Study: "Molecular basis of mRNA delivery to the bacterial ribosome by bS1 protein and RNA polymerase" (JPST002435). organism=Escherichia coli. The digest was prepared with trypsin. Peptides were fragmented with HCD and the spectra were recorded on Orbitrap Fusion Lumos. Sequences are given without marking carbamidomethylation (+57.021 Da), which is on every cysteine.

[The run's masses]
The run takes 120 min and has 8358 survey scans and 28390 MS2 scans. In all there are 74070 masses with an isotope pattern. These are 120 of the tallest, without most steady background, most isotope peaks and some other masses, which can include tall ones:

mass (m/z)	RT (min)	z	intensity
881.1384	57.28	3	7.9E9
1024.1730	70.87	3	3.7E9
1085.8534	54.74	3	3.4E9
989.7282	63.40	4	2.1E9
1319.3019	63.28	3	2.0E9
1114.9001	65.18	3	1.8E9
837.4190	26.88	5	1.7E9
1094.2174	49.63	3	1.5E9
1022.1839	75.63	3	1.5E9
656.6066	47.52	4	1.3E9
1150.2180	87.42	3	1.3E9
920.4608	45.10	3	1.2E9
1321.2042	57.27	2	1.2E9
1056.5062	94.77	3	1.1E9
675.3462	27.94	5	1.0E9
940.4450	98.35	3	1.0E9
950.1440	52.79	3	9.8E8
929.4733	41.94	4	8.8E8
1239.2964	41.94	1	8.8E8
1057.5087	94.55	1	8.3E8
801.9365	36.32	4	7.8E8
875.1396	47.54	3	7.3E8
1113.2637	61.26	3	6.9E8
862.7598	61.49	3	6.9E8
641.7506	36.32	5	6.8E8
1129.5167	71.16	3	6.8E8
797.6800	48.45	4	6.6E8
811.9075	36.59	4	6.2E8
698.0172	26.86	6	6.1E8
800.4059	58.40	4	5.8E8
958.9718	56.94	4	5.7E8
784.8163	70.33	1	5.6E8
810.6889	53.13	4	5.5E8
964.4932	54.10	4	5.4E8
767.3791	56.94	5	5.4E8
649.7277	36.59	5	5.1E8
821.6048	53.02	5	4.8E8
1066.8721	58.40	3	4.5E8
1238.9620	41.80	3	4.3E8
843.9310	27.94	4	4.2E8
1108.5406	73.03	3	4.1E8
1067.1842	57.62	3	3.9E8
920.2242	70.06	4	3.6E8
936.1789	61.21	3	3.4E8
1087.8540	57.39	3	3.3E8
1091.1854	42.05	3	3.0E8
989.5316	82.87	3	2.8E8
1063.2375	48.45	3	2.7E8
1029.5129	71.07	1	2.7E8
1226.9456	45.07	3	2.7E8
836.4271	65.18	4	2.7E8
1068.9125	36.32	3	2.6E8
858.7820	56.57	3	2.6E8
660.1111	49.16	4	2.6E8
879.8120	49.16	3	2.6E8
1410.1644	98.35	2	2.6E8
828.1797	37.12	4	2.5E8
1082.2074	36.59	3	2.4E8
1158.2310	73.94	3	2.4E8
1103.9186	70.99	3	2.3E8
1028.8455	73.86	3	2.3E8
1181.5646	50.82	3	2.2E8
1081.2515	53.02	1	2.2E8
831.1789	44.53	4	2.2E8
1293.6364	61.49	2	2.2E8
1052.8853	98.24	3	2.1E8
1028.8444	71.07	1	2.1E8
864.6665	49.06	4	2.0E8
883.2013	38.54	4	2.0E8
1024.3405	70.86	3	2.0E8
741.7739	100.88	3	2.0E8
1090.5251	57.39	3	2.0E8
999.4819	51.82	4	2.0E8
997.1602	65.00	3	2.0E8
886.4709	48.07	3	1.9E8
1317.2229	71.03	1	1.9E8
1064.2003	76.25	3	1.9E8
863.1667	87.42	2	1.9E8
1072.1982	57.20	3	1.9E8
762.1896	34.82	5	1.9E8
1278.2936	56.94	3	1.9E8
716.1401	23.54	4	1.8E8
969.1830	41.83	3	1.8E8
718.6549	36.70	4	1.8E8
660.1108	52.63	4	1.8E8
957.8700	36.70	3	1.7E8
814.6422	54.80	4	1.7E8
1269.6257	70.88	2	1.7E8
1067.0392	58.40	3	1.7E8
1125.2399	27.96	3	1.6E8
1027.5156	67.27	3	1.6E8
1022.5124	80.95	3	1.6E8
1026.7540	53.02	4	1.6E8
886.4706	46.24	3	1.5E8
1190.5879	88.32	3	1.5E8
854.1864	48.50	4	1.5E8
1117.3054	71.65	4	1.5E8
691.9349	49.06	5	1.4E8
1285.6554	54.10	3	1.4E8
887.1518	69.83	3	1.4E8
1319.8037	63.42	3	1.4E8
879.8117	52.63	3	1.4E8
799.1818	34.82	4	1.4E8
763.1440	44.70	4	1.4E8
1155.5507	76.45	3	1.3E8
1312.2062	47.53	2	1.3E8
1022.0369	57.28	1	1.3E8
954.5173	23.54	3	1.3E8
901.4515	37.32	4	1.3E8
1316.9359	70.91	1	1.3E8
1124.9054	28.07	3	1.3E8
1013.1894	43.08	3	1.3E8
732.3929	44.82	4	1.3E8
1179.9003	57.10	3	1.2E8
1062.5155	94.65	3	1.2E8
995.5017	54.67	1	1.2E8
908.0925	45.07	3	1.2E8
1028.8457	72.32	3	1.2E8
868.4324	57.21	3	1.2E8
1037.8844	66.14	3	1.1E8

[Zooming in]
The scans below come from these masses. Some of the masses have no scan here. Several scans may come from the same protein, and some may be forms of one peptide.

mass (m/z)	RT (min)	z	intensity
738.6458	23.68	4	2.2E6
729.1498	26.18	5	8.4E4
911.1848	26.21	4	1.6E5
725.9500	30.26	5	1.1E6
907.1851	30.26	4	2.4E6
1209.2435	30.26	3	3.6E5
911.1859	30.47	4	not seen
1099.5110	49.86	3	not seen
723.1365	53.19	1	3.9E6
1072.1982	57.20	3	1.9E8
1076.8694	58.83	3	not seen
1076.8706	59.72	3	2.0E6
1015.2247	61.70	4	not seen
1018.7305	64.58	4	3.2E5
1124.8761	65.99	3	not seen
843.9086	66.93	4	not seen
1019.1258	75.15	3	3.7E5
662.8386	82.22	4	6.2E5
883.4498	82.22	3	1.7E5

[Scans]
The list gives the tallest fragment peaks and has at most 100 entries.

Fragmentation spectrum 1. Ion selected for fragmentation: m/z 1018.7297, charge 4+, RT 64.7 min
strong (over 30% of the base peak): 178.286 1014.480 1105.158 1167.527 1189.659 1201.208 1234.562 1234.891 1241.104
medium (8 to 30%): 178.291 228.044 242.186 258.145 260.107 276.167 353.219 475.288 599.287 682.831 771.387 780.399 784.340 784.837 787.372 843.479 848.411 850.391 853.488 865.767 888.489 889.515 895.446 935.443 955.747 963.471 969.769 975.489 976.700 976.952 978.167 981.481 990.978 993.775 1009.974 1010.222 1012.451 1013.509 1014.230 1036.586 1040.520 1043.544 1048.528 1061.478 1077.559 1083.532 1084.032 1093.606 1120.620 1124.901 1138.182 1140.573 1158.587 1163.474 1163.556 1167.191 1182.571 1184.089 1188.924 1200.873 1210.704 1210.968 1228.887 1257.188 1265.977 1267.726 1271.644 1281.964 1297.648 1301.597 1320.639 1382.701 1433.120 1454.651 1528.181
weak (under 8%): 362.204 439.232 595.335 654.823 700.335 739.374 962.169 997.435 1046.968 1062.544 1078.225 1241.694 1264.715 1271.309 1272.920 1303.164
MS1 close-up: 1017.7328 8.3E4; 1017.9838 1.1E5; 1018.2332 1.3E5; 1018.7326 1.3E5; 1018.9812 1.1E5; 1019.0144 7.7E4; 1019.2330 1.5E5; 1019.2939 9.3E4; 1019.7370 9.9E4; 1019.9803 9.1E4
Rank 1: GISITTSVMQFPYHDCLVNLLDTPGHE(+14.02)DFSEDTYR (0.15) / GISITTSVMQFPYHDCLVNLLDTPGHEDFSE(+14.02)DTYR (0.10) / GISITTSVMQFPYHDCLVNLLDTPGHED(+14.02)FSEDTYR (0.05)
The fragments leave the site open.
Labelled peaks under the best match: 258.145 -> b3; 353.219 -> b4-H2O; 439.232 -> y3; 784.340 -> y13²⁺; 784.837 -> y13²⁺ 13C; 969.769 -> y24³⁺; 1014.230 -> parent-H2O⁴⁺; 1014.480 -> parent-NH3⁴⁺; 1105.158 -> y27³⁺; 1138.182 -> y28³⁺; 1167.191 -> y29³⁺; 1167.527 -> y29³⁺ 13C; 1200.873 -> y30³⁺; 1201.208 -> y30³⁺ 13C; 1234.562 -> y31³⁺; 1234.891 -> y31³⁺ 13C

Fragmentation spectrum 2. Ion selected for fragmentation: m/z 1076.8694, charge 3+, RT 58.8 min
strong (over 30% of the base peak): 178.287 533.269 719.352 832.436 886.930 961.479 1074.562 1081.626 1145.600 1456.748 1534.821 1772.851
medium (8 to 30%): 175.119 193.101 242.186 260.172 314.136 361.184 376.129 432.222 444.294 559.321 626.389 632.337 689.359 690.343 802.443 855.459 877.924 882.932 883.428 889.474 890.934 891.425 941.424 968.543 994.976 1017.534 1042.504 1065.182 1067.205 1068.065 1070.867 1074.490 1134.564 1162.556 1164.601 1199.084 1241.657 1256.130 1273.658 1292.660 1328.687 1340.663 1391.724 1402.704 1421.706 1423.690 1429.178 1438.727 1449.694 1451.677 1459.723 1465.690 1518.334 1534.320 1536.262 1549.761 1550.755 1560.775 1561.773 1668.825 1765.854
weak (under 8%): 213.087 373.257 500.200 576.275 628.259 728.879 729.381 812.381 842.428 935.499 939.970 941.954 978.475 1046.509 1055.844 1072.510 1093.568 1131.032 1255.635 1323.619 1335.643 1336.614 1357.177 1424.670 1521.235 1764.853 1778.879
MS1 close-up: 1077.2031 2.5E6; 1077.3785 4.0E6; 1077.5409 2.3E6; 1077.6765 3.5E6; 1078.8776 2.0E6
Rank 1: KLGVDIDNLLCSQPDTGEQALEICDALAR(+14.02) (0.70)
Labelled peaks: 213.087 -> int(PD); 242.186 -> b2; 260.172 -> y2; 314.136 -> int(PDT); 373.257 -> y3; 376.129 -> int(CSQ); 444.294 -> y4; 500.200 -> int(PDTGE); 559.321 -> y5; 626.389 -> b6; 628.259 -> int(PDTGEQ); 719.352 -> y6; 728.879 -> b13²⁺; 729.381 -> b13²⁺ 13C; 832.436 -> y7; 855.459 -> b8; 877.924 -> y16-H2O²⁺; 886.930 -> y16²⁺; 941.954 -> y17-H2O²⁺; 961.479 -> y8; 968.543 -> b9; 978.475 -> b18²⁺; 1042.504 -> b19²⁺; 1070.867 -> parent-H2O³⁺; 1074.490 -> y19²⁺; 1074.562 -> y9; 1081.626 -> b10; 1131.032 -> y20²⁺; 1134.564 -> b21²⁺; 1145.600 -> y10; 1199.084 -> b22²⁺; 1241.657 -> b11; 1255.635 -> b23²⁺; 1256.130 -> b23²⁺ 13C; 1273.658 -> y11; 1328.687 -> b12; 1335.643 -> b24²⁺; 1402.704 -> y12; 1438.727 -> b13-H2O; 1456.748 -> b13; 1459.723 -> y13; 1465.690 -> y26²⁺; 1550.755 -> y28²⁺; 1560.775 -> y14; 1561.773 -> y14 13C; 1668.825 -> b15; 1772.851 -> y16

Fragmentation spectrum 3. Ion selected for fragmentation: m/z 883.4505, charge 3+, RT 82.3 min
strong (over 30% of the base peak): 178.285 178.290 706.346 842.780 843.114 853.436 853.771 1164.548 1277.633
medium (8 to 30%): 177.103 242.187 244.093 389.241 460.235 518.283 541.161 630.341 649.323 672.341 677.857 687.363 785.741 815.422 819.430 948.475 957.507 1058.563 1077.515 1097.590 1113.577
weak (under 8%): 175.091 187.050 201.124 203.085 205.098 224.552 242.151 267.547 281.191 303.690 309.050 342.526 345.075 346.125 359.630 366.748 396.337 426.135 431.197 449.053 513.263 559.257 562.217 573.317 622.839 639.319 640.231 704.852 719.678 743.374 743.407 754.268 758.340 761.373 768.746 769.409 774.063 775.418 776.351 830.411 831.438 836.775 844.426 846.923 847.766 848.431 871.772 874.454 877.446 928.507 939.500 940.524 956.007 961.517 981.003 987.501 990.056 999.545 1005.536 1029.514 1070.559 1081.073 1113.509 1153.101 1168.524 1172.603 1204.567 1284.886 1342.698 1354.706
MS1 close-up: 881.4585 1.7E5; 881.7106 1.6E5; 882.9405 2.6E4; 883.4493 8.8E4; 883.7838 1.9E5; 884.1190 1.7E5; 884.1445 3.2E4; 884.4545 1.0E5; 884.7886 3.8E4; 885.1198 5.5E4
Rank 1: SMDVETISTGSLSLDIALGAGGLPMGR (0.90)
Labelled peaks: 460.235 -> y4; 562.217 -> b5; 573.317 -> y5; 630.341 -> y6; 687.363 -> y7; 758.340 -> b7-H2O; 776.351 -> b7; 815.422 -> y9; 877.446 -> parent-H2O³⁺; 928.507 -> y10; 999.545 -> y11
Probable co-eluting peptide: AMLQDIATLTGGTVISEEIGMELEK/3 at m/z 883.79, with 203.085 -> b2; 389.241 -> y3; 518.283 -> y4; 559.257 -> b5; 649.323 -> y5; 672.341 -> b6; 706.346 -> y6; 743.374 -> b7; 819.430 -> y7; 844.426 -> b8; 948.475 -> y8; 957.507 -> b9; 1058.563 -> b10; 1077.515 -> y9; 1164.548 -> y10; 1172.603 -> b12; 1277.633 -> y11

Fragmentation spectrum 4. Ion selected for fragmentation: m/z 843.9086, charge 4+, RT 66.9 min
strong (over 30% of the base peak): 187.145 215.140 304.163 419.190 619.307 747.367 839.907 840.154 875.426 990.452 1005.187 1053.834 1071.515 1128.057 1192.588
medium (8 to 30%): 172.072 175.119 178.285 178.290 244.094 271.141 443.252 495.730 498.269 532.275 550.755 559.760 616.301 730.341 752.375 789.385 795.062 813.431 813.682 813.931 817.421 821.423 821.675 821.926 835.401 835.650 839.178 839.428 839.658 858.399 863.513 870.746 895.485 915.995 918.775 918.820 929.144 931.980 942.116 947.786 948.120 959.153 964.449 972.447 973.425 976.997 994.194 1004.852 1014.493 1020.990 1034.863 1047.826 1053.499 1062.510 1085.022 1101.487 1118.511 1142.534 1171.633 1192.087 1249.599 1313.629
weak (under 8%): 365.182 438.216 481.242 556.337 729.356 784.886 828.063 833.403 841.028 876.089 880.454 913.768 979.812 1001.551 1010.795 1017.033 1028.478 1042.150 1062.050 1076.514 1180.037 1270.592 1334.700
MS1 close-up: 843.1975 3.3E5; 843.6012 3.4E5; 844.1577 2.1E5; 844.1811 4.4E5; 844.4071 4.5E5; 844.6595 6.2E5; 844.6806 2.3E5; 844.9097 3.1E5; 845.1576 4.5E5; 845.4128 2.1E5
Rank 1: TIIDIMEMYHALHVSWSNLQDQQSIDER (0.99)
Labelled peaks: 175.119 -> y1; 187.145 -> a2; 215.140 -> b2; 244.094 -> int(QD); 304.163 -> y2; 365.182 -> y6-H2O²⁺; 419.190 -> y3; 438.216 -> y7²⁺; 443.252 -> b4; 495.730 -> y8²⁺; 532.275 -> y4; 550.755 -> y9-H2O²⁺; 556.337 -> b5; 559.760 -> y9²⁺; 616.301 -> y10²⁺; 619.307 -> y5; 729.356 -> y6-H2O; 730.341 -> y6-NH3; 747.367 -> y6; 752.375 -> b19³⁺; 784.886 -> b13²⁺; 795.062 -> b20³⁺; 833.403 -> b21³⁺; 839.658 -> parent-NH3⁴⁺; 839.907 -> parent-NH3⁴⁺ 13C; 840.154 -> parent-NH3⁴⁺ 13C2; 858.399 -> y7-NH3; 875.426 -> y7; 876.089 -> b22³⁺; 918.775 -> b23³⁺; 947.786 -> b24³⁺; 948.120 -> b24³⁺ 13C; 972.447 -> y8-H2O; 973.425 -> y8-NH3; 990.452 -> y8; 1014.493 -> b17²⁺; 1053.499 -> y26³⁺; 1053.834 -> y26³⁺ 13C; 1062.510 -> b18-H2O²⁺; 1071.515 -> b18²⁺; 1101.487 -> y9-NH3; 1118.511 -> y9; 1128.057 -> b19²⁺; 1192.087 -> b20²⁺; 1192.588 -> b20²⁺ 13C; 1249.599 -> b21²⁺; 1270.592 -> y21-NH3²⁺; 1313.629 -> b22²⁺

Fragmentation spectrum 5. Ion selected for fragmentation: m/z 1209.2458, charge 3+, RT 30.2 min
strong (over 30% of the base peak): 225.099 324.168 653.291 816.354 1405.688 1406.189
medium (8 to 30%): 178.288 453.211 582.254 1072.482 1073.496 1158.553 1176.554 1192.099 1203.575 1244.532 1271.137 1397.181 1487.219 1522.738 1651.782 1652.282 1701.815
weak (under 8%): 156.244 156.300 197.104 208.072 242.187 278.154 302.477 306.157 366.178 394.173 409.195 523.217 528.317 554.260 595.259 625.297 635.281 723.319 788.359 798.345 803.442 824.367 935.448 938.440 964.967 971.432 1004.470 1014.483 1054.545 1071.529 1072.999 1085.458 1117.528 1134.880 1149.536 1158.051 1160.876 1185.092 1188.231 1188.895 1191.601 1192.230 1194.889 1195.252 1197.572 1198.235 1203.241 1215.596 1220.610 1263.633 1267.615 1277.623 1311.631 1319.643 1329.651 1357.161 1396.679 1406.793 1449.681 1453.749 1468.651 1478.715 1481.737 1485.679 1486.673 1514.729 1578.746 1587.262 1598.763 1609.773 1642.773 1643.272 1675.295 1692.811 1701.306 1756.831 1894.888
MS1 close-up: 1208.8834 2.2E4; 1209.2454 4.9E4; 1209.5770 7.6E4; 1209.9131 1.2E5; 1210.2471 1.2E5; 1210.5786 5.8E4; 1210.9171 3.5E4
Rank 1: SHVEEAYPGDILGLHNHGTIQIGDTFTQGEMMK (0.99)
Labelled peaks: 197.104 -> a2; 225.099 -> b2; 278.154 -> y2; 306.157 -> b3-H2O; 324.168 -> b3; 366.178 -> int(HVE); 409.195 -> y3; 453.211 -> b4; 554.260 -> a5; 582.254 -> b5; 595.259 -> y5; 625.297 -> a6; 635.281 -> b6-H2O; 653.291 -> b6; 723.319 -> y6; 788.359 -> a7; 798.345 -> b7-H2O; 816.354 -> b7; 824.367 -> y7; 935.448 -> b17²⁺; 938.440 -> y17-H2O²⁺; 971.432 -> y8; 1004.470 -> y18²⁺; 1014.483 -> b19²⁺; 1072.482 -> y9; 1072.999 -> y19²⁺; 1073.496 -> y19²⁺ 13C; 1085.458 -> b10; 1149.536 -> y21-NH3²⁺; 1158.051 -> y21²⁺; 1158.553 -> y21²⁺ 13C; 1191.601 -> b22²⁺; 1192.099 -> b22²⁺ 13C; 1203.241 -> parent-H2O³⁺; 1203.575 -> parent-NH3³⁺; 1244.532 -> y11; 1271.137 -> y23²⁺; 1277.623 -> b24²⁺; 1311.631 -> b12; 1319.643 -> b25-NH3²⁺; 1357.161 -> y25²⁺; 1396.679 -> y26-H2O²⁺; 1397.181 -> y26-NH3²⁺; 1405.688 -> y26²⁺; 1406.189 -> y26²⁺ 13C; 1468.651 -> y13-NH3; 1478.715 -> y27-NH3²⁺; 1481.737 -> b14; 1485.679 -> y13; 1486.673 -> y13 13C; 1487.219 -> y27²⁺; 1522.738 -> y28²⁺; 1578.746 -> y29-NH3²⁺; 1587.262 -> y29²⁺; 1598.763 -> y14; 1642.773 -> y30-H2O²⁺; 1643.272 -> y30-NH3²⁺; 1651.782 -> y30²⁺; 1652.282 -> y30²⁺ 13C; 1692.811 -> y31-NH3²⁺; 1701.306 -> y31²⁺; 1756.831 -> y16

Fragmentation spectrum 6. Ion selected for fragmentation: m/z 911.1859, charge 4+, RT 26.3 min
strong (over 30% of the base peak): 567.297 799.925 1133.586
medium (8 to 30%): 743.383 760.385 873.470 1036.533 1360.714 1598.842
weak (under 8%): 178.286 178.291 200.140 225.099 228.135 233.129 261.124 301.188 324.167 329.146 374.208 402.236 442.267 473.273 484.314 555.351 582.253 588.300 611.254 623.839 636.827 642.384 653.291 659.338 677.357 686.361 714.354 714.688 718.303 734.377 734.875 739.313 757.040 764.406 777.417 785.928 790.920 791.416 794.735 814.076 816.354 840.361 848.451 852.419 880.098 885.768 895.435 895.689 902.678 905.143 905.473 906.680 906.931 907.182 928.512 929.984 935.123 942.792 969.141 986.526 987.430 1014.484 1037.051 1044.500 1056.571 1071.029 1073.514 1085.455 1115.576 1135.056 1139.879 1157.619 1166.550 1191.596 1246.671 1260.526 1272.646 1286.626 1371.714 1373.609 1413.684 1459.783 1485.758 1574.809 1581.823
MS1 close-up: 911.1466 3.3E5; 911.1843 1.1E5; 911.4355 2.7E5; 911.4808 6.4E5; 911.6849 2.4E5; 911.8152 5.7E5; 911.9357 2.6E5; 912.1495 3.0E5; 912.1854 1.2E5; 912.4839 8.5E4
Against scan 5, this peptide measures about 16.00 Da heavier. Shared peaks include that scan's b2, b3, b5, b6, b7, b10, b19²⁺ and b22²⁺. Moved by the same mass: that scan's y5 to 611.254, y6 to 739.313, y7 to 840.361, y8 to 987.430, y11 to 1260.526.
Rank 1: SHVEEAYPGDILGLHNHGTIQIGDTFTQGEM(+15.99)MK (0.50) / SHVEEAYPGDILGLHNHGTIQIGDTFTQGEMM(+15.99)K (0.40)
The fragments leave the site open.
Labelled peaks under the best match: 225.099 -> b2; 261.124 -> y2-NH3; 324.167 -> b3; 582.253 -> b5; 611.254 -> y5; 653.291 -> b6; 714.354 -> b20³⁺; 714.688 -> b20³⁺ 13C; 739.313 -> y6; 757.040 -> b21³⁺; 794.735 -> b22³⁺; 816.354 -> b7; 840.361 -> y7; 885.768 -> b25³⁺; 906.680 -> parent-H2O⁴⁺; 906.931 -> parent-NH3⁴⁺; 907.182 -> parent-NH3⁴⁺ 13C; 942.792 -> y26³⁺; 987.430 -> y8; 1014.484 -> b19²⁺; 1071.029 -> b20²⁺; 1085.455 -> b10; 1135.056 -> b21²⁺; 1139.879 -> y31³⁺; 1191.596 -> b22²⁺; 1260.526 -> y11; 1373.609 -> y12; 1413.684 -> y26²⁺
Probable co-eluting peptide: AKIELSSAQQTDVNLPYITADATGPK/3 at m/z 911.15, with 200.140 -> b2; 301.188 -> y3; 402.236 -> y4; 442.267 -> b4; 473.273 -> y5; 555.351 -> b5; 588.300 -> y6; 642.384 -> b6; 659.338 -> y7; 760.385 -> y8; 873.470 -> y9; 928.512 -> b9; 1036.533 -> y10; 1056.571 -> b10; 1133.586 -> y11; 1157.619 -> b11; 1246.671 -> y12; 1272.646 -> b12; 1360.714 -> y13; 1371.714 -> b13; 1459.783 -> y14; 1485.758 -> b14; 1574.809 -> y15; 1598.842 -> b15

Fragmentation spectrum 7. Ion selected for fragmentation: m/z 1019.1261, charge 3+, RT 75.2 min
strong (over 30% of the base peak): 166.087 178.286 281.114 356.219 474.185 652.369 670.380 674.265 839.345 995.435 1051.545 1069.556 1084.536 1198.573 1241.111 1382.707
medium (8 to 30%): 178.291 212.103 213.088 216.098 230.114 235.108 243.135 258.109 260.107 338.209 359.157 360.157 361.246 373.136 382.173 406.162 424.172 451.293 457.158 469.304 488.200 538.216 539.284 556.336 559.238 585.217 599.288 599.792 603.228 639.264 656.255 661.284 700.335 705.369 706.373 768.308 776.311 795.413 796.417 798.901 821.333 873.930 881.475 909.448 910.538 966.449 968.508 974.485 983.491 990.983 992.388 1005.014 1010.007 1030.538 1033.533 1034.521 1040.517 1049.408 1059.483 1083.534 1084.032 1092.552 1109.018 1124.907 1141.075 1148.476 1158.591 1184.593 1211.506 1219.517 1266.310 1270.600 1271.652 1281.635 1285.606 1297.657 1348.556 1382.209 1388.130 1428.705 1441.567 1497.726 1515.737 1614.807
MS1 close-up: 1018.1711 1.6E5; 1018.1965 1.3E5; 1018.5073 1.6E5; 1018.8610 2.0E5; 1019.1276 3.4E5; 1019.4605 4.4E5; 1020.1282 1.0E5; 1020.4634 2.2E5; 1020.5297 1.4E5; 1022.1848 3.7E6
Rank 1: ELLLSNPNSTPDFSVDDSEGVAETNE(+14.02)DF (0.90)
Labelled peaks: 166.087 -> y1; 243.135 -> b2; 281.114 -> y2; 338.209 -> b3-H2O; 356.219 -> b3; 359.157 -> int(TNE(+14.02)); 360.157 -> int(PDF); 373.136 -> int(NE(+14.02)D); 406.162 -> y3-H2O; 424.172 -> y3; 451.293 -> b4-H2O; 469.304 -> b4; 474.185 -> int(TNE(+14.02)D); 488.200 -> int(ETNE(+14.02)); 538.216 -> y4; 556.336 -> b5; 639.264 -> y5; 652.369 -> b6-H2O; 661.284 -> int(PDFSVD); 670.380 -> b6; 768.308 -> y6; 821.333 -> y7-H2O; 839.345 -> y7; 881.475 -> b8; 968.508 -> b9; 995.435 -> y9; 1051.545 -> b10-H2O; 1069.556 -> b10; 1211.506 -> y11; 1281.635 -> b12; 1428.705 -> b13; 1441.567 -> y13; 1497.726 -> b14-H2O; 1515.737 -> b14; 1614.807 -> b15

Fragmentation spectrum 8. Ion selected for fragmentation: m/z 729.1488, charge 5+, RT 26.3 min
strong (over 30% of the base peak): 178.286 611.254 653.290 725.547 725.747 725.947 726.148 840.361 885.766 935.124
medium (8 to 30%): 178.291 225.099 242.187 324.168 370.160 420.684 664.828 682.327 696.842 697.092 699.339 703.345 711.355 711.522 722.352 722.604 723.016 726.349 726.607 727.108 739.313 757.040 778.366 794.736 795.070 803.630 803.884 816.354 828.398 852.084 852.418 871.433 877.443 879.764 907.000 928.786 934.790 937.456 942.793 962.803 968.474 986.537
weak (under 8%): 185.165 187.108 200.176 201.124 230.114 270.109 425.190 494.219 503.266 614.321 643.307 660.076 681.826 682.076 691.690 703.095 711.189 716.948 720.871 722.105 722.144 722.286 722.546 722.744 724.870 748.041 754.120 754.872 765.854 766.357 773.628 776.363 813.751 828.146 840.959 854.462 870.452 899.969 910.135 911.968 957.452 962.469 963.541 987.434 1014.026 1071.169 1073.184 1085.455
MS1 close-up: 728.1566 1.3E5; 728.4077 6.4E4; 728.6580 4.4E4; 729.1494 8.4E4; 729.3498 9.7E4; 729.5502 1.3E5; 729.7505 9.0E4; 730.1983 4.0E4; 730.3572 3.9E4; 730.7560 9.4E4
Rank 1: SHVEEAYPGDILGLHNHGTIQIGDTFTQGEM(+15.99)MK (0.45) / SHVEEAYPGDILGLHNHGTIQIGDTFTQGEMM(+15.99)K (0.45)
The fragments leave the site open.
Labelled peaks under the best match: 225.099 -> b2; 270.109 -> int(PGD); 324.168 -> b3; 370.160 -> y6²⁺; 420.684 -> y7²⁺; 425.190 -> y3; 494.219 -> y8²⁺; 611.254 -> y5; 653.290 -> b6; 722.286 -> y6-NH3; 725.547 -> parent-H2O⁵⁺; 725.747 -> parent-NH3⁵⁺; 725.947 -> parent-NH3⁵⁺ 13C; 726.148 -> parent-NH3⁵⁺ 13C2; 726.349 -> parent-NH3⁵⁺ 13C3; 739.313 -> y6; 757.040 -> b21³⁺; 776.363 -> y7-CH4SO; 794.736 -> b22³⁺; 795.070 -> b22³⁺ 13C; 816.354 -> b7; 840.361 -> y7; 852.084 -> b24³⁺; 852.418 -> b24³⁺ 13C; 885.766 -> b25³⁺; 934.790 -> b26³⁺; 935.124 -> b26³⁺ 13C; 942.793 -> y26³⁺; 968.474 -> b27³⁺; 987.434 -> y8; 1073.184 -> b30³⁺; 1085.455 -> b10

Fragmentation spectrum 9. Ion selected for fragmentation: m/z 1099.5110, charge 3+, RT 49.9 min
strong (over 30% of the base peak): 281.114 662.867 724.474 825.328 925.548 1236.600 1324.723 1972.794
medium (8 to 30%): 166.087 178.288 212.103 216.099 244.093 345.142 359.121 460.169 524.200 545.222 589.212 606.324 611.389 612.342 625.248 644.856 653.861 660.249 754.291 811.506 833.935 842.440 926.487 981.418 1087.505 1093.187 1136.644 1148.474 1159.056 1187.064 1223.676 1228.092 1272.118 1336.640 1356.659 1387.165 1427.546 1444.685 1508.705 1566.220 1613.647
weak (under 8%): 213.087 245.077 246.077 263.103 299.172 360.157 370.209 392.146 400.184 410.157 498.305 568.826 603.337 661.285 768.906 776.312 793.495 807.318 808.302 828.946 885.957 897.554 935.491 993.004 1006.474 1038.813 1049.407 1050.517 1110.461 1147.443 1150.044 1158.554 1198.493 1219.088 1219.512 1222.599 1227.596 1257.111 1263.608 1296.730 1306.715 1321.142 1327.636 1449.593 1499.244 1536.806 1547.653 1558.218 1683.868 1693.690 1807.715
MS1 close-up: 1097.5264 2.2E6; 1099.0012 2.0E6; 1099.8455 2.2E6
Rank 1: VRELLLSNPNSTPDFSVDDSEGVAETNEDF (0.99)
Labelled peaks: 166.087 -> y1; 212.103 -> int(NP); 213.087 -> int(PD); 216.099 -> int(TN); 244.093 -> int(NE); 245.077 -> int(ED); 263.103 -> y2-H2O; 281.114 -> y2; 345.142 -> int(ETN); 359.121 -> int(NED); 360.157 -> int(PDF); 392.146 -> y3-H2O; 400.184 -> int(PNST); 410.157 -> y3; 460.169 -> int(TNED); 498.305 -> b4; 524.200 -> y4; 568.826 -> b10²⁺; 603.337 -> b11-H2O²⁺; 611.389 -> b5; 612.342 -> b11²⁺; 625.248 -> y5; 653.861 -> b12-H2O²⁺; 661.285 -> int(PDFSVD); 662.867 -> b12²⁺; 724.474 -> b6; 754.291 -> y6; 768.906 -> b14²⁺; 793.495 -> b7-H2O; 807.318 -> y7-H2O; 808.302 -> y7-NH3; 811.506 -> b7; 825.328 -> y7; 833.935 -> b15-NH3²⁺; 842.440 -> b15²⁺; 885.957 -> b16²⁺; 897.554 -> a8; 925.548 -> b8; 926.487 -> b17-H2O²⁺; 935.491 -> b17²⁺; 981.418 -> y9; 993.004 -> b18²⁺; 1050.517 -> b19²⁺; 1110.461 -> y10; 1136.644 -> b10; 1150.044 -> b21-NH3²⁺; 1158.554 -> b21²⁺; 1159.056 -> b21²⁺ 13C; 1187.064 -> b22²⁺; 1223.676 -> b11; 1227.596 -> b23-H2O²⁺; 1228.092 -> b23-NH3²⁺; 1236.600 -> b23²⁺; 1263.608 -> b24-NH3²⁺; 1272.118 -> b24²⁺; 1296.730 -> a12; 1306.715 -> b12-H2O; 1324.723 -> b12; 1327.636 -> b25-H2O²⁺; 1336.640 -> b25²⁺; 1387.165 -> b26²⁺; 1427.546 -> y13; 1508.705 -> b28²⁺; 1536.806 -> b14; 1566.220 -> b29²⁺; 1613.647 -> y15; 1683.868 -> b15; 1972.794 -> y18

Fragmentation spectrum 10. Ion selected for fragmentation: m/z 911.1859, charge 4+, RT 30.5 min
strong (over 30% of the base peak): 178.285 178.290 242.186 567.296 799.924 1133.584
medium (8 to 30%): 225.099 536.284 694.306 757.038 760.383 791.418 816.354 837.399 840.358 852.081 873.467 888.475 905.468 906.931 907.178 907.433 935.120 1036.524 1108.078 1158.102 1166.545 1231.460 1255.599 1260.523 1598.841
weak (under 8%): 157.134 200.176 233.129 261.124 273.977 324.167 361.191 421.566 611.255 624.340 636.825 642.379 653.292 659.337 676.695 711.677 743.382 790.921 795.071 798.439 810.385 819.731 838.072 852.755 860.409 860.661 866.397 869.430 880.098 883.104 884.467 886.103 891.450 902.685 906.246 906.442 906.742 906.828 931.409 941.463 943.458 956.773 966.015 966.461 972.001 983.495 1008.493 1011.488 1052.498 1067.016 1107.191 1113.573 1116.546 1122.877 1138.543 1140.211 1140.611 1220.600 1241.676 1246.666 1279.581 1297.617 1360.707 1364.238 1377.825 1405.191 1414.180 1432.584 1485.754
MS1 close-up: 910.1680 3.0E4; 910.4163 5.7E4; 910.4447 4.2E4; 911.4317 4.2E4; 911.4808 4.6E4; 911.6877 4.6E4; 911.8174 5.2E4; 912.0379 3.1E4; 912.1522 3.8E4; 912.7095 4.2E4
Rank 1: SHVEEAYPGDILGLHNHGTIQIGDTFTQGEM(+15.99)MK (0.50) / SHVEEAYPGDILGLHNHGTIQIGDTFTQGEMM(+15.99)K (0.40)
The fragments leave the site open.
Labelled peaks under the best match: 225.099 -> b2; 261.124 -> y2-NH3; 324.167 -> b3; 361.191 -> y3-CH4SO; 611.255 -> y5; 653.292 -> b6; 757.038 -> b21³⁺; 816.354 -> b7; 840.358 -> y7; 852.081 -> b24³⁺; 906.931 -> parent-NH3⁴⁺; 907.178 -> parent-NH3⁴⁺ 13C; 907.433 -> parent-NH3⁴⁺ 13C2; 1260.523 -> y11

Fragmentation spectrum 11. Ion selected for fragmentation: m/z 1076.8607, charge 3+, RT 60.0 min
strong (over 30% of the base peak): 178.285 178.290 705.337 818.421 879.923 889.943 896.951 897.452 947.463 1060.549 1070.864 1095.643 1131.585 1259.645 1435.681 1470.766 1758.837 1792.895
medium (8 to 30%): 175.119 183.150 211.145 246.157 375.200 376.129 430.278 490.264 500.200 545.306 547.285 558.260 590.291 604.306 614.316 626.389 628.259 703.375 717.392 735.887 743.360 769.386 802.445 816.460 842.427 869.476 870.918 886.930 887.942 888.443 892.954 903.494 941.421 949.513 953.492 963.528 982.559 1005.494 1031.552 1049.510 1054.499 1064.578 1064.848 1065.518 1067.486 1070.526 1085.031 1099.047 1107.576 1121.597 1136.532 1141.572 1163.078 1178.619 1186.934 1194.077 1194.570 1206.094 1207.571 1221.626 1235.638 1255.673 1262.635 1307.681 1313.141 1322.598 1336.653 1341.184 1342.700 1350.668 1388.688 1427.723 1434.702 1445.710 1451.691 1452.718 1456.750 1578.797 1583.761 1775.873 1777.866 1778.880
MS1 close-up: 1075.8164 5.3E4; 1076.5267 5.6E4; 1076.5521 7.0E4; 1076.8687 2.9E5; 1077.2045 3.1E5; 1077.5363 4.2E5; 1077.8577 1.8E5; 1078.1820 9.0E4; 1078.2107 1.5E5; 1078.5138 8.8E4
Rank 1: no reliable match

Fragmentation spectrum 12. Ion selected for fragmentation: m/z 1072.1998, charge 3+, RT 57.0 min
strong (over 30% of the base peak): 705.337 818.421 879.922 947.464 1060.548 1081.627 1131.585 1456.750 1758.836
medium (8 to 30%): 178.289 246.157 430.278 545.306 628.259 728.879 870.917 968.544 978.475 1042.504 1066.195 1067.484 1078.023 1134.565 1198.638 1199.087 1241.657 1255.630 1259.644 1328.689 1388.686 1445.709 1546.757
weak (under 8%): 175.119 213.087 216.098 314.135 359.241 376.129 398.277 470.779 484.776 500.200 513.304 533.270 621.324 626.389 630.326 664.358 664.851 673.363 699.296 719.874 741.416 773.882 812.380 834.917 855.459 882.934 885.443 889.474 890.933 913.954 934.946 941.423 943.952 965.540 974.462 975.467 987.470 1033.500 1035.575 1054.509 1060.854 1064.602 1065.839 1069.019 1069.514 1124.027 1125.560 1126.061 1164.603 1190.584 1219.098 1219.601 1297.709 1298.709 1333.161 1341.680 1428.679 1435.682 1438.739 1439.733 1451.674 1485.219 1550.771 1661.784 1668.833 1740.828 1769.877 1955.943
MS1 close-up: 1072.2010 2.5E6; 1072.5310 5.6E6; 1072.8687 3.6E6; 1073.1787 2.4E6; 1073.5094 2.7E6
Rank 1: KLGVDIDNLLCSQPDTGEQALEICDALAR (0.99)
Labelled peaks: 175.119 -> y1; 213.087 -> int(PD); 216.098 -> int(SQ); 246.157 -> y2; 314.135 -> int(PDT); 359.241 -> y3; 376.129 -> int(CSQ); 398.277 -> b4; 430.278 -> y4; 484.776 -> b9²⁺; 500.200 -> int(PDTGE); 513.304 -> b5; 545.306 -> y5; 626.389 -> b6; 628.259 -> int(PDTGEQ); 630.326 -> y11²⁺; 664.851 -> b12²⁺; 705.337 -> y6; 719.874 -> b13-H2O²⁺; 728.879 -> b13²⁺; 741.416 -> b7; 773.882 -> y14²⁺; 818.421 -> y7; 834.917 -> b15²⁺; 855.459 -> b8; 870.917 -> y16-H2O²⁺; 879.922 -> y16²⁺; 885.443 -> b16²⁺; 913.954 -> b17²⁺; 934.946 -> y17-H2O²⁺; 943.952 -> y17²⁺; 947.464 -> y8; 968.544 -> b9; 978.475 -> b18²⁺; 987.470 -> y18²⁺; 1033.500 -> b19-H2O²⁺; 1042.504 -> b19²⁺; 1060.548 -> y9; 1064.602 -> b10-NH3; 1066.195 -> parent-H2O³⁺; 1067.484 -> y19²⁺; 1069.019 -> b20-H2O²⁺; 1069.514 -> b20-NH3²⁺; 1078.023 -> b20²⁺; 1081.627 -> b10; 1124.027 -> y20²⁺; 1125.560 -> b21-H2O²⁺; 1126.061 -> b21-NH3²⁺; 1131.585 -> y10; 1134.565 -> b21²⁺; 1190.584 -> b22-NH3²⁺; 1199.087 -> b22²⁺; 1241.657 -> b11; 1255.630 -> b23²⁺; 1259.644 -> y11; 1328.689 -> b12; 1388.686 -> y12; 1428.679 -> b26²⁺; 1438.739 -> b13-H2O; 1439.733 -> b13-NH3; 1445.709 -> y13; 1456.750 -> b13; 1485.219 -> b27²⁺; 1546.757 -> y14; 1661.784 -> y15; 1668.833 -> b15; 1740.828 -> y16-H2O; 1758.836 -> y16; 1769.877 -> b16; 1955.943 -> b18

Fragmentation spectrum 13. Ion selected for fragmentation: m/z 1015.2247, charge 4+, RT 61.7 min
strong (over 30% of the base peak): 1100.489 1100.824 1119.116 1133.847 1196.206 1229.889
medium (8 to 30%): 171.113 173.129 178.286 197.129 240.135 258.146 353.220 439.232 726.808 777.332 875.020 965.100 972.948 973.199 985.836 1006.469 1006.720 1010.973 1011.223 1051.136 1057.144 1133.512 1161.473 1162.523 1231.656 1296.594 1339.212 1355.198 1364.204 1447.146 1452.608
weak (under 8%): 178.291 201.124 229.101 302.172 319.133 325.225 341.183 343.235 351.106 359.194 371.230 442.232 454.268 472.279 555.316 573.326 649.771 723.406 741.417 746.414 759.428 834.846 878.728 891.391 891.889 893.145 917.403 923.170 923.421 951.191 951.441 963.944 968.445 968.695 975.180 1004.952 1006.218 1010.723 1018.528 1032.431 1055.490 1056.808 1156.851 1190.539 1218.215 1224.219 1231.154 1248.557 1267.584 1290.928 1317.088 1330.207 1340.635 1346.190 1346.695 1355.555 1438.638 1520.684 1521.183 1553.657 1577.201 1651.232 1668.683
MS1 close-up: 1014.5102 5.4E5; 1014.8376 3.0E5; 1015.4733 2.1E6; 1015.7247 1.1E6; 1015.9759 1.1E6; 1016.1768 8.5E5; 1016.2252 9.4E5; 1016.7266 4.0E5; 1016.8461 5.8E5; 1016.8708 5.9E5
Rank 1: GISITTSVMQFPYHDCLVNLLDTPGHEDFSEDTYR (0.99)
Labelled peaks: 171.113 -> b2; 173.129 -> int(IS-CO); 201.124 -> int(IS); 240.135 -> b3-H2O; 258.146 -> b3; 302.172 -> int(SIT); 343.235 -> a4; 353.220 -> b4-H2O; 371.230 -> b4; 439.232 -> y3; 454.268 -> b5-H2O; 472.279 -> b5; 555.316 -> b6-H2O; 573.326 -> b6; 649.771 -> y10²⁺; 726.808 -> y12²⁺; 741.417 -> b8-H2O; 759.428 -> b8; 777.332 -> y13²⁺; 834.846 -> y14²⁺; 891.391 -> y15²⁺; 891.889 -> y15²⁺ 13C; 917.403 -> y7; 965.100 -> y24³⁺; 1004.952 -> y17²⁺; 1010.723 -> parent-H2O⁴⁺; 1010.973 -> parent-NH3⁴⁺; 1011.223 -> parent-NH3⁴⁺ 13C; 1018.528 -> b10; 1032.431 -> y8; 1056.808 -> y26³⁺; 1100.489 -> y27³⁺; 1100.824 -> y27³⁺ 13C; 1133.512 -> y28³⁺; 1133.847 -> y28³⁺ 13C; 1161.473 -> y9; 1162.523 -> y29³⁺; 1196.206 -> y30³⁺; 1229.889 -> y31³⁺; 1248.557 -> y21²⁺; 1267.584 -> y32³⁺; 1296.594 -> y33³⁺; 1317.088 -> y22²⁺; 1355.555 -> y11; 1438.638 -> y24-NH3²⁺; 1447.146 -> y24²⁺; 1452.608 -> y12; 1520.684 -> y25²⁺; 1521.183 -> y25²⁺ 13C; 1553.657 -> y13; 1668.683 -> y14

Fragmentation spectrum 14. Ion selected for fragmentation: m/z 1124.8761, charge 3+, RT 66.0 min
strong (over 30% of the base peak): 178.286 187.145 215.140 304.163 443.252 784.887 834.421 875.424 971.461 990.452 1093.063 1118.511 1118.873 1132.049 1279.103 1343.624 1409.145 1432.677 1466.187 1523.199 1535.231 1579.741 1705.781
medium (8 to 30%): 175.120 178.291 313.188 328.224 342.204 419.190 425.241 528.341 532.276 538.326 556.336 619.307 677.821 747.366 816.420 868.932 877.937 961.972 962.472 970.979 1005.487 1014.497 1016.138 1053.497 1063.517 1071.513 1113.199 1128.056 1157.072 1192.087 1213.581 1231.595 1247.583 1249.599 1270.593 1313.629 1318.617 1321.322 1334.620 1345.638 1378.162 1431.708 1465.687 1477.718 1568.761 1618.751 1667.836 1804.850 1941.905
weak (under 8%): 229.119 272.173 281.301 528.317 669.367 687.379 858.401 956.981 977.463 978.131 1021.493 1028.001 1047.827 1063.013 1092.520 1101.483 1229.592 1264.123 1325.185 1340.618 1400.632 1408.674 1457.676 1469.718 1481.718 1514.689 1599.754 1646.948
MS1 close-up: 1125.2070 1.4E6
Same neutral mass as scan 4, at another charge. The peaks in common include that scan's y3, y4, y5, y6, y7, y8, y9 and y26³⁺.
Rank 1: TIIDIMEMYHALHVSWSNLQDQQSIDER (0.99)
Labelled peaks: 175.120 -> y1; 187.145 -> a2; 215.140 -> b2; 229.119 -> int(ID); 304.163 -> y2; 328.224 -> b3; 342.204 -> int(IID); 419.190 -> y3; 425.241 -> b4-H2O; 443.252 -> b4; 528.341 -> a5; 532.276 -> y4; 538.326 -> b5-H2O; 556.336 -> b5; 619.307 -> y5; 669.367 -> b6-H2O; 687.379 -> b6; 747.366 -> y6; 784.887 -> b13²⁺; 816.420 -> b7; 834.421 -> b14²⁺; 858.401 -> y7-NH3; 868.932 -> b15-H2O²⁺; 875.424 -> y7; 877.937 -> b15²⁺; 961.972 -> b16-H2O²⁺; 962.472 -> b16-H2O²⁺ 13C; 970.979 -> b16²⁺; 971.461 -> y16²⁺; 990.452 -> y8; 1005.487 -> b17-H2O²⁺; 1014.497 -> b17²⁺; 1028.001 -> y17²⁺; 1053.497 -> y26³⁺; 1063.517 -> y18²⁺; 1071.513 -> b18²⁺; 1092.520 -> b9-H2O; 1101.483 -> y9-NH3; 1118.511 -> y9; 1118.873 -> parent-H2O³⁺; 1128.056 -> b19²⁺; 1132.049 -> y19²⁺; 1192.087 -> b20²⁺; 1213.581 -> y20²⁺; 1231.595 -> y10; 1247.583 -> b10; 1249.599 -> b21²⁺; 1270.593 -> y21-NH3²⁺; 1279.103 -> y21²⁺; 1313.629 -> b22²⁺; 1318.617 -> b11; 1334.620 -> y22-H2O²⁺; 1343.624 -> y22²⁺; 1345.638 -> y11; 1400.632 -> y23-NH3²⁺; 1409.145 -> y23²⁺; 1431.708 -> b12; 1432.677 -> y12; 1465.687 -> y24²⁺; 1466.187 -> y24²⁺ 13C; 1477.718 -> b25²⁺; 1514.689 -> y25-NH3²⁺; 1523.199 -> y25²⁺; 1535.231 -> b26²⁺; 1568.761 -> b13; 1579.741 -> y26²⁺; 1599.754 -> b27²⁺; 1618.751 -> y13; 1667.836 -> b14; 1705.781 -> y14; 1804.850 -> y15; 1941.905 -> y16

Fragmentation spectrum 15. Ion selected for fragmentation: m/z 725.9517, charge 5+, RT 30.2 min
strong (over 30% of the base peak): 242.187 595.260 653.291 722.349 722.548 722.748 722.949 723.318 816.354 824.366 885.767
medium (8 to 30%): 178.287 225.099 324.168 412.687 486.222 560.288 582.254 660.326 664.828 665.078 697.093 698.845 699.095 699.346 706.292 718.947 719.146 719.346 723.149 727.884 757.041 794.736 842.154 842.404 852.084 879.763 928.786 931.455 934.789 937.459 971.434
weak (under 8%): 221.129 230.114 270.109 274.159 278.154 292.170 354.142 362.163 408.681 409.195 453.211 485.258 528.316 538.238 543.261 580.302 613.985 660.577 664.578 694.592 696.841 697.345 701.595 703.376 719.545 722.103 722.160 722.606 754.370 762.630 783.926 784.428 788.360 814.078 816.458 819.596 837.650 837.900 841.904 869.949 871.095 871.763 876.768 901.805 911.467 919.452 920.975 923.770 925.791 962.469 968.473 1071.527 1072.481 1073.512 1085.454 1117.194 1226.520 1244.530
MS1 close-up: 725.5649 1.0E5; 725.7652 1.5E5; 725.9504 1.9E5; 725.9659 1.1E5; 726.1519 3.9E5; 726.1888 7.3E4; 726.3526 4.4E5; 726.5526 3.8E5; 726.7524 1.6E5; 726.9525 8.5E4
Same neutral mass as scan 5, in a different charge state and at about the same time. Recurring here: that scan's y2, y3, y5, y6, y7, y8, y9 and y11.
Rank 1: SHVEEAYPGDILGLHNHGTIQIGDTFTQGEMMK (0.99)
Labelled peaks: 225.099 -> b2; 230.114 -> int(TQ); 270.109 -> int(PGD); 278.154 -> y2; 324.168 -> b3; 362.163 -> y6²⁺; 408.681 -> b7²⁺; 409.195 -> y3; 412.687 -> y7²⁺; 453.211 -> b4; 486.222 -> y8²⁺; 538.238 -> y4; 582.254 -> b5; 595.260 -> y5; 653.291 -> b6; 706.292 -> y6-NH3; 722.349 -> parent-H2O⁵⁺; 722.548 -> parent-NH3⁵⁺; 722.748 -> parent-NH3⁵⁺ 13C; 722.949 -> parent-NH3⁵⁺ 13C2; 723.149 -> parent-NH3⁵⁺ 13C3; 723.318 -> y6; 757.041 -> b21³⁺; 788.360 -> a7; 794.736 -> b22³⁺; 816.354 -> b7; 824.366 -> y7; 852.084 -> b24³⁺; 885.767 -> b25³⁺; 934.789 -> b26³⁺; 937.459 -> y26³⁺; 968.473 -> b27³⁺; 971.434 -> y8; 1072.481 -> y9; 1085.454 -> b10; 1226.520 -> y11-H2O; 1244.530 -> y11

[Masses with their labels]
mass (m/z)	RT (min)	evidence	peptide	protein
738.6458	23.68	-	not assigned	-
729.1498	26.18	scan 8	SHVEEAYPGDILGLHNHGTIQIGDTFTQGEM(+15.99)MK (site uncertain)	prfC
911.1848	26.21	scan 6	SHVEEAYPGDILGLHNHGTIQIGDTFTQGEM(+15.99)MK (site uncertain)	prfC
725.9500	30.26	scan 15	SHVEEAYPGDILGLHNHGTIQIGDTFTQGEMMK	prfC
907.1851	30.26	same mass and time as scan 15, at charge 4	SHVEEAYPGDILGLHNHGTIQIGDTFTQGEMMK	prfC
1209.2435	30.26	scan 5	SHVEEAYPGDILGLHNHGTIQIGDTFTQGEMMK	prfC
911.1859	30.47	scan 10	SHVEEAYPGDILGLHNHGTIQIGDTFTQGEM(+15.99)MK (site uncertain)	prfC
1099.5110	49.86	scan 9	VRELLLSNPNSTPDFSVDDSEGVAETNEDF	recA
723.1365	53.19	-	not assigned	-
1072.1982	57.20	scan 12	KLGVDIDNLLCSQPDTGEQALEICDALAR	recA
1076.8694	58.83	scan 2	KLGVDIDNLLCSQPDTGEQALEICDALAR(+14.02) (uncertain)	recA, if the peptide is right
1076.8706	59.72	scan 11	not assigned	-
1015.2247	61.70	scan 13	GISITTSVMQFPYHDCLVNLLDTPGHEDFSEDTYR	prfC
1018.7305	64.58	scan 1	GISITTSVMQFPYHDCLVNLLDTPGHE(+14.02)DFSEDTYR (only a guess)	prfC, if the peptide is right
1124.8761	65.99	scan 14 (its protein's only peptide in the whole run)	TIIDIMEMYHALHVSWSNLQDQQSIDER	yfbU (rests on one peptide)
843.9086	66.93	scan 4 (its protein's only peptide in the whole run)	TIIDIMEMYHALHVSWSNLQDQQSIDER	yfbU (rests on one peptide)
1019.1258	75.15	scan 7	ELLLSNPNSTPDFSVDDSEGVAETNE(+14.02)DF	recA
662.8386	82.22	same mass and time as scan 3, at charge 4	SMDVETISTGSLSLDIALGAGGLPMGR	recA
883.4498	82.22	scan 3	SMDVETISTGSLSLDIALGAGGLPMGR	recA

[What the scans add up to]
- Scans 3, 7, 9 and 12: 4 peptides of Protein RecA (recA, P0A7G8). These scans cover residues 35-61, 107-135 and 324-353 of its 353 residues. Scan 2 may belong here too.
- Scans 5, 6, 8, 10, 13 and 15: 2 peptides of Peptide chain release factor 3 (prfC, P0A7I6). These scans cover residues 67-101 and 354-386 of its 529 residues. Scan 1 may belong here too.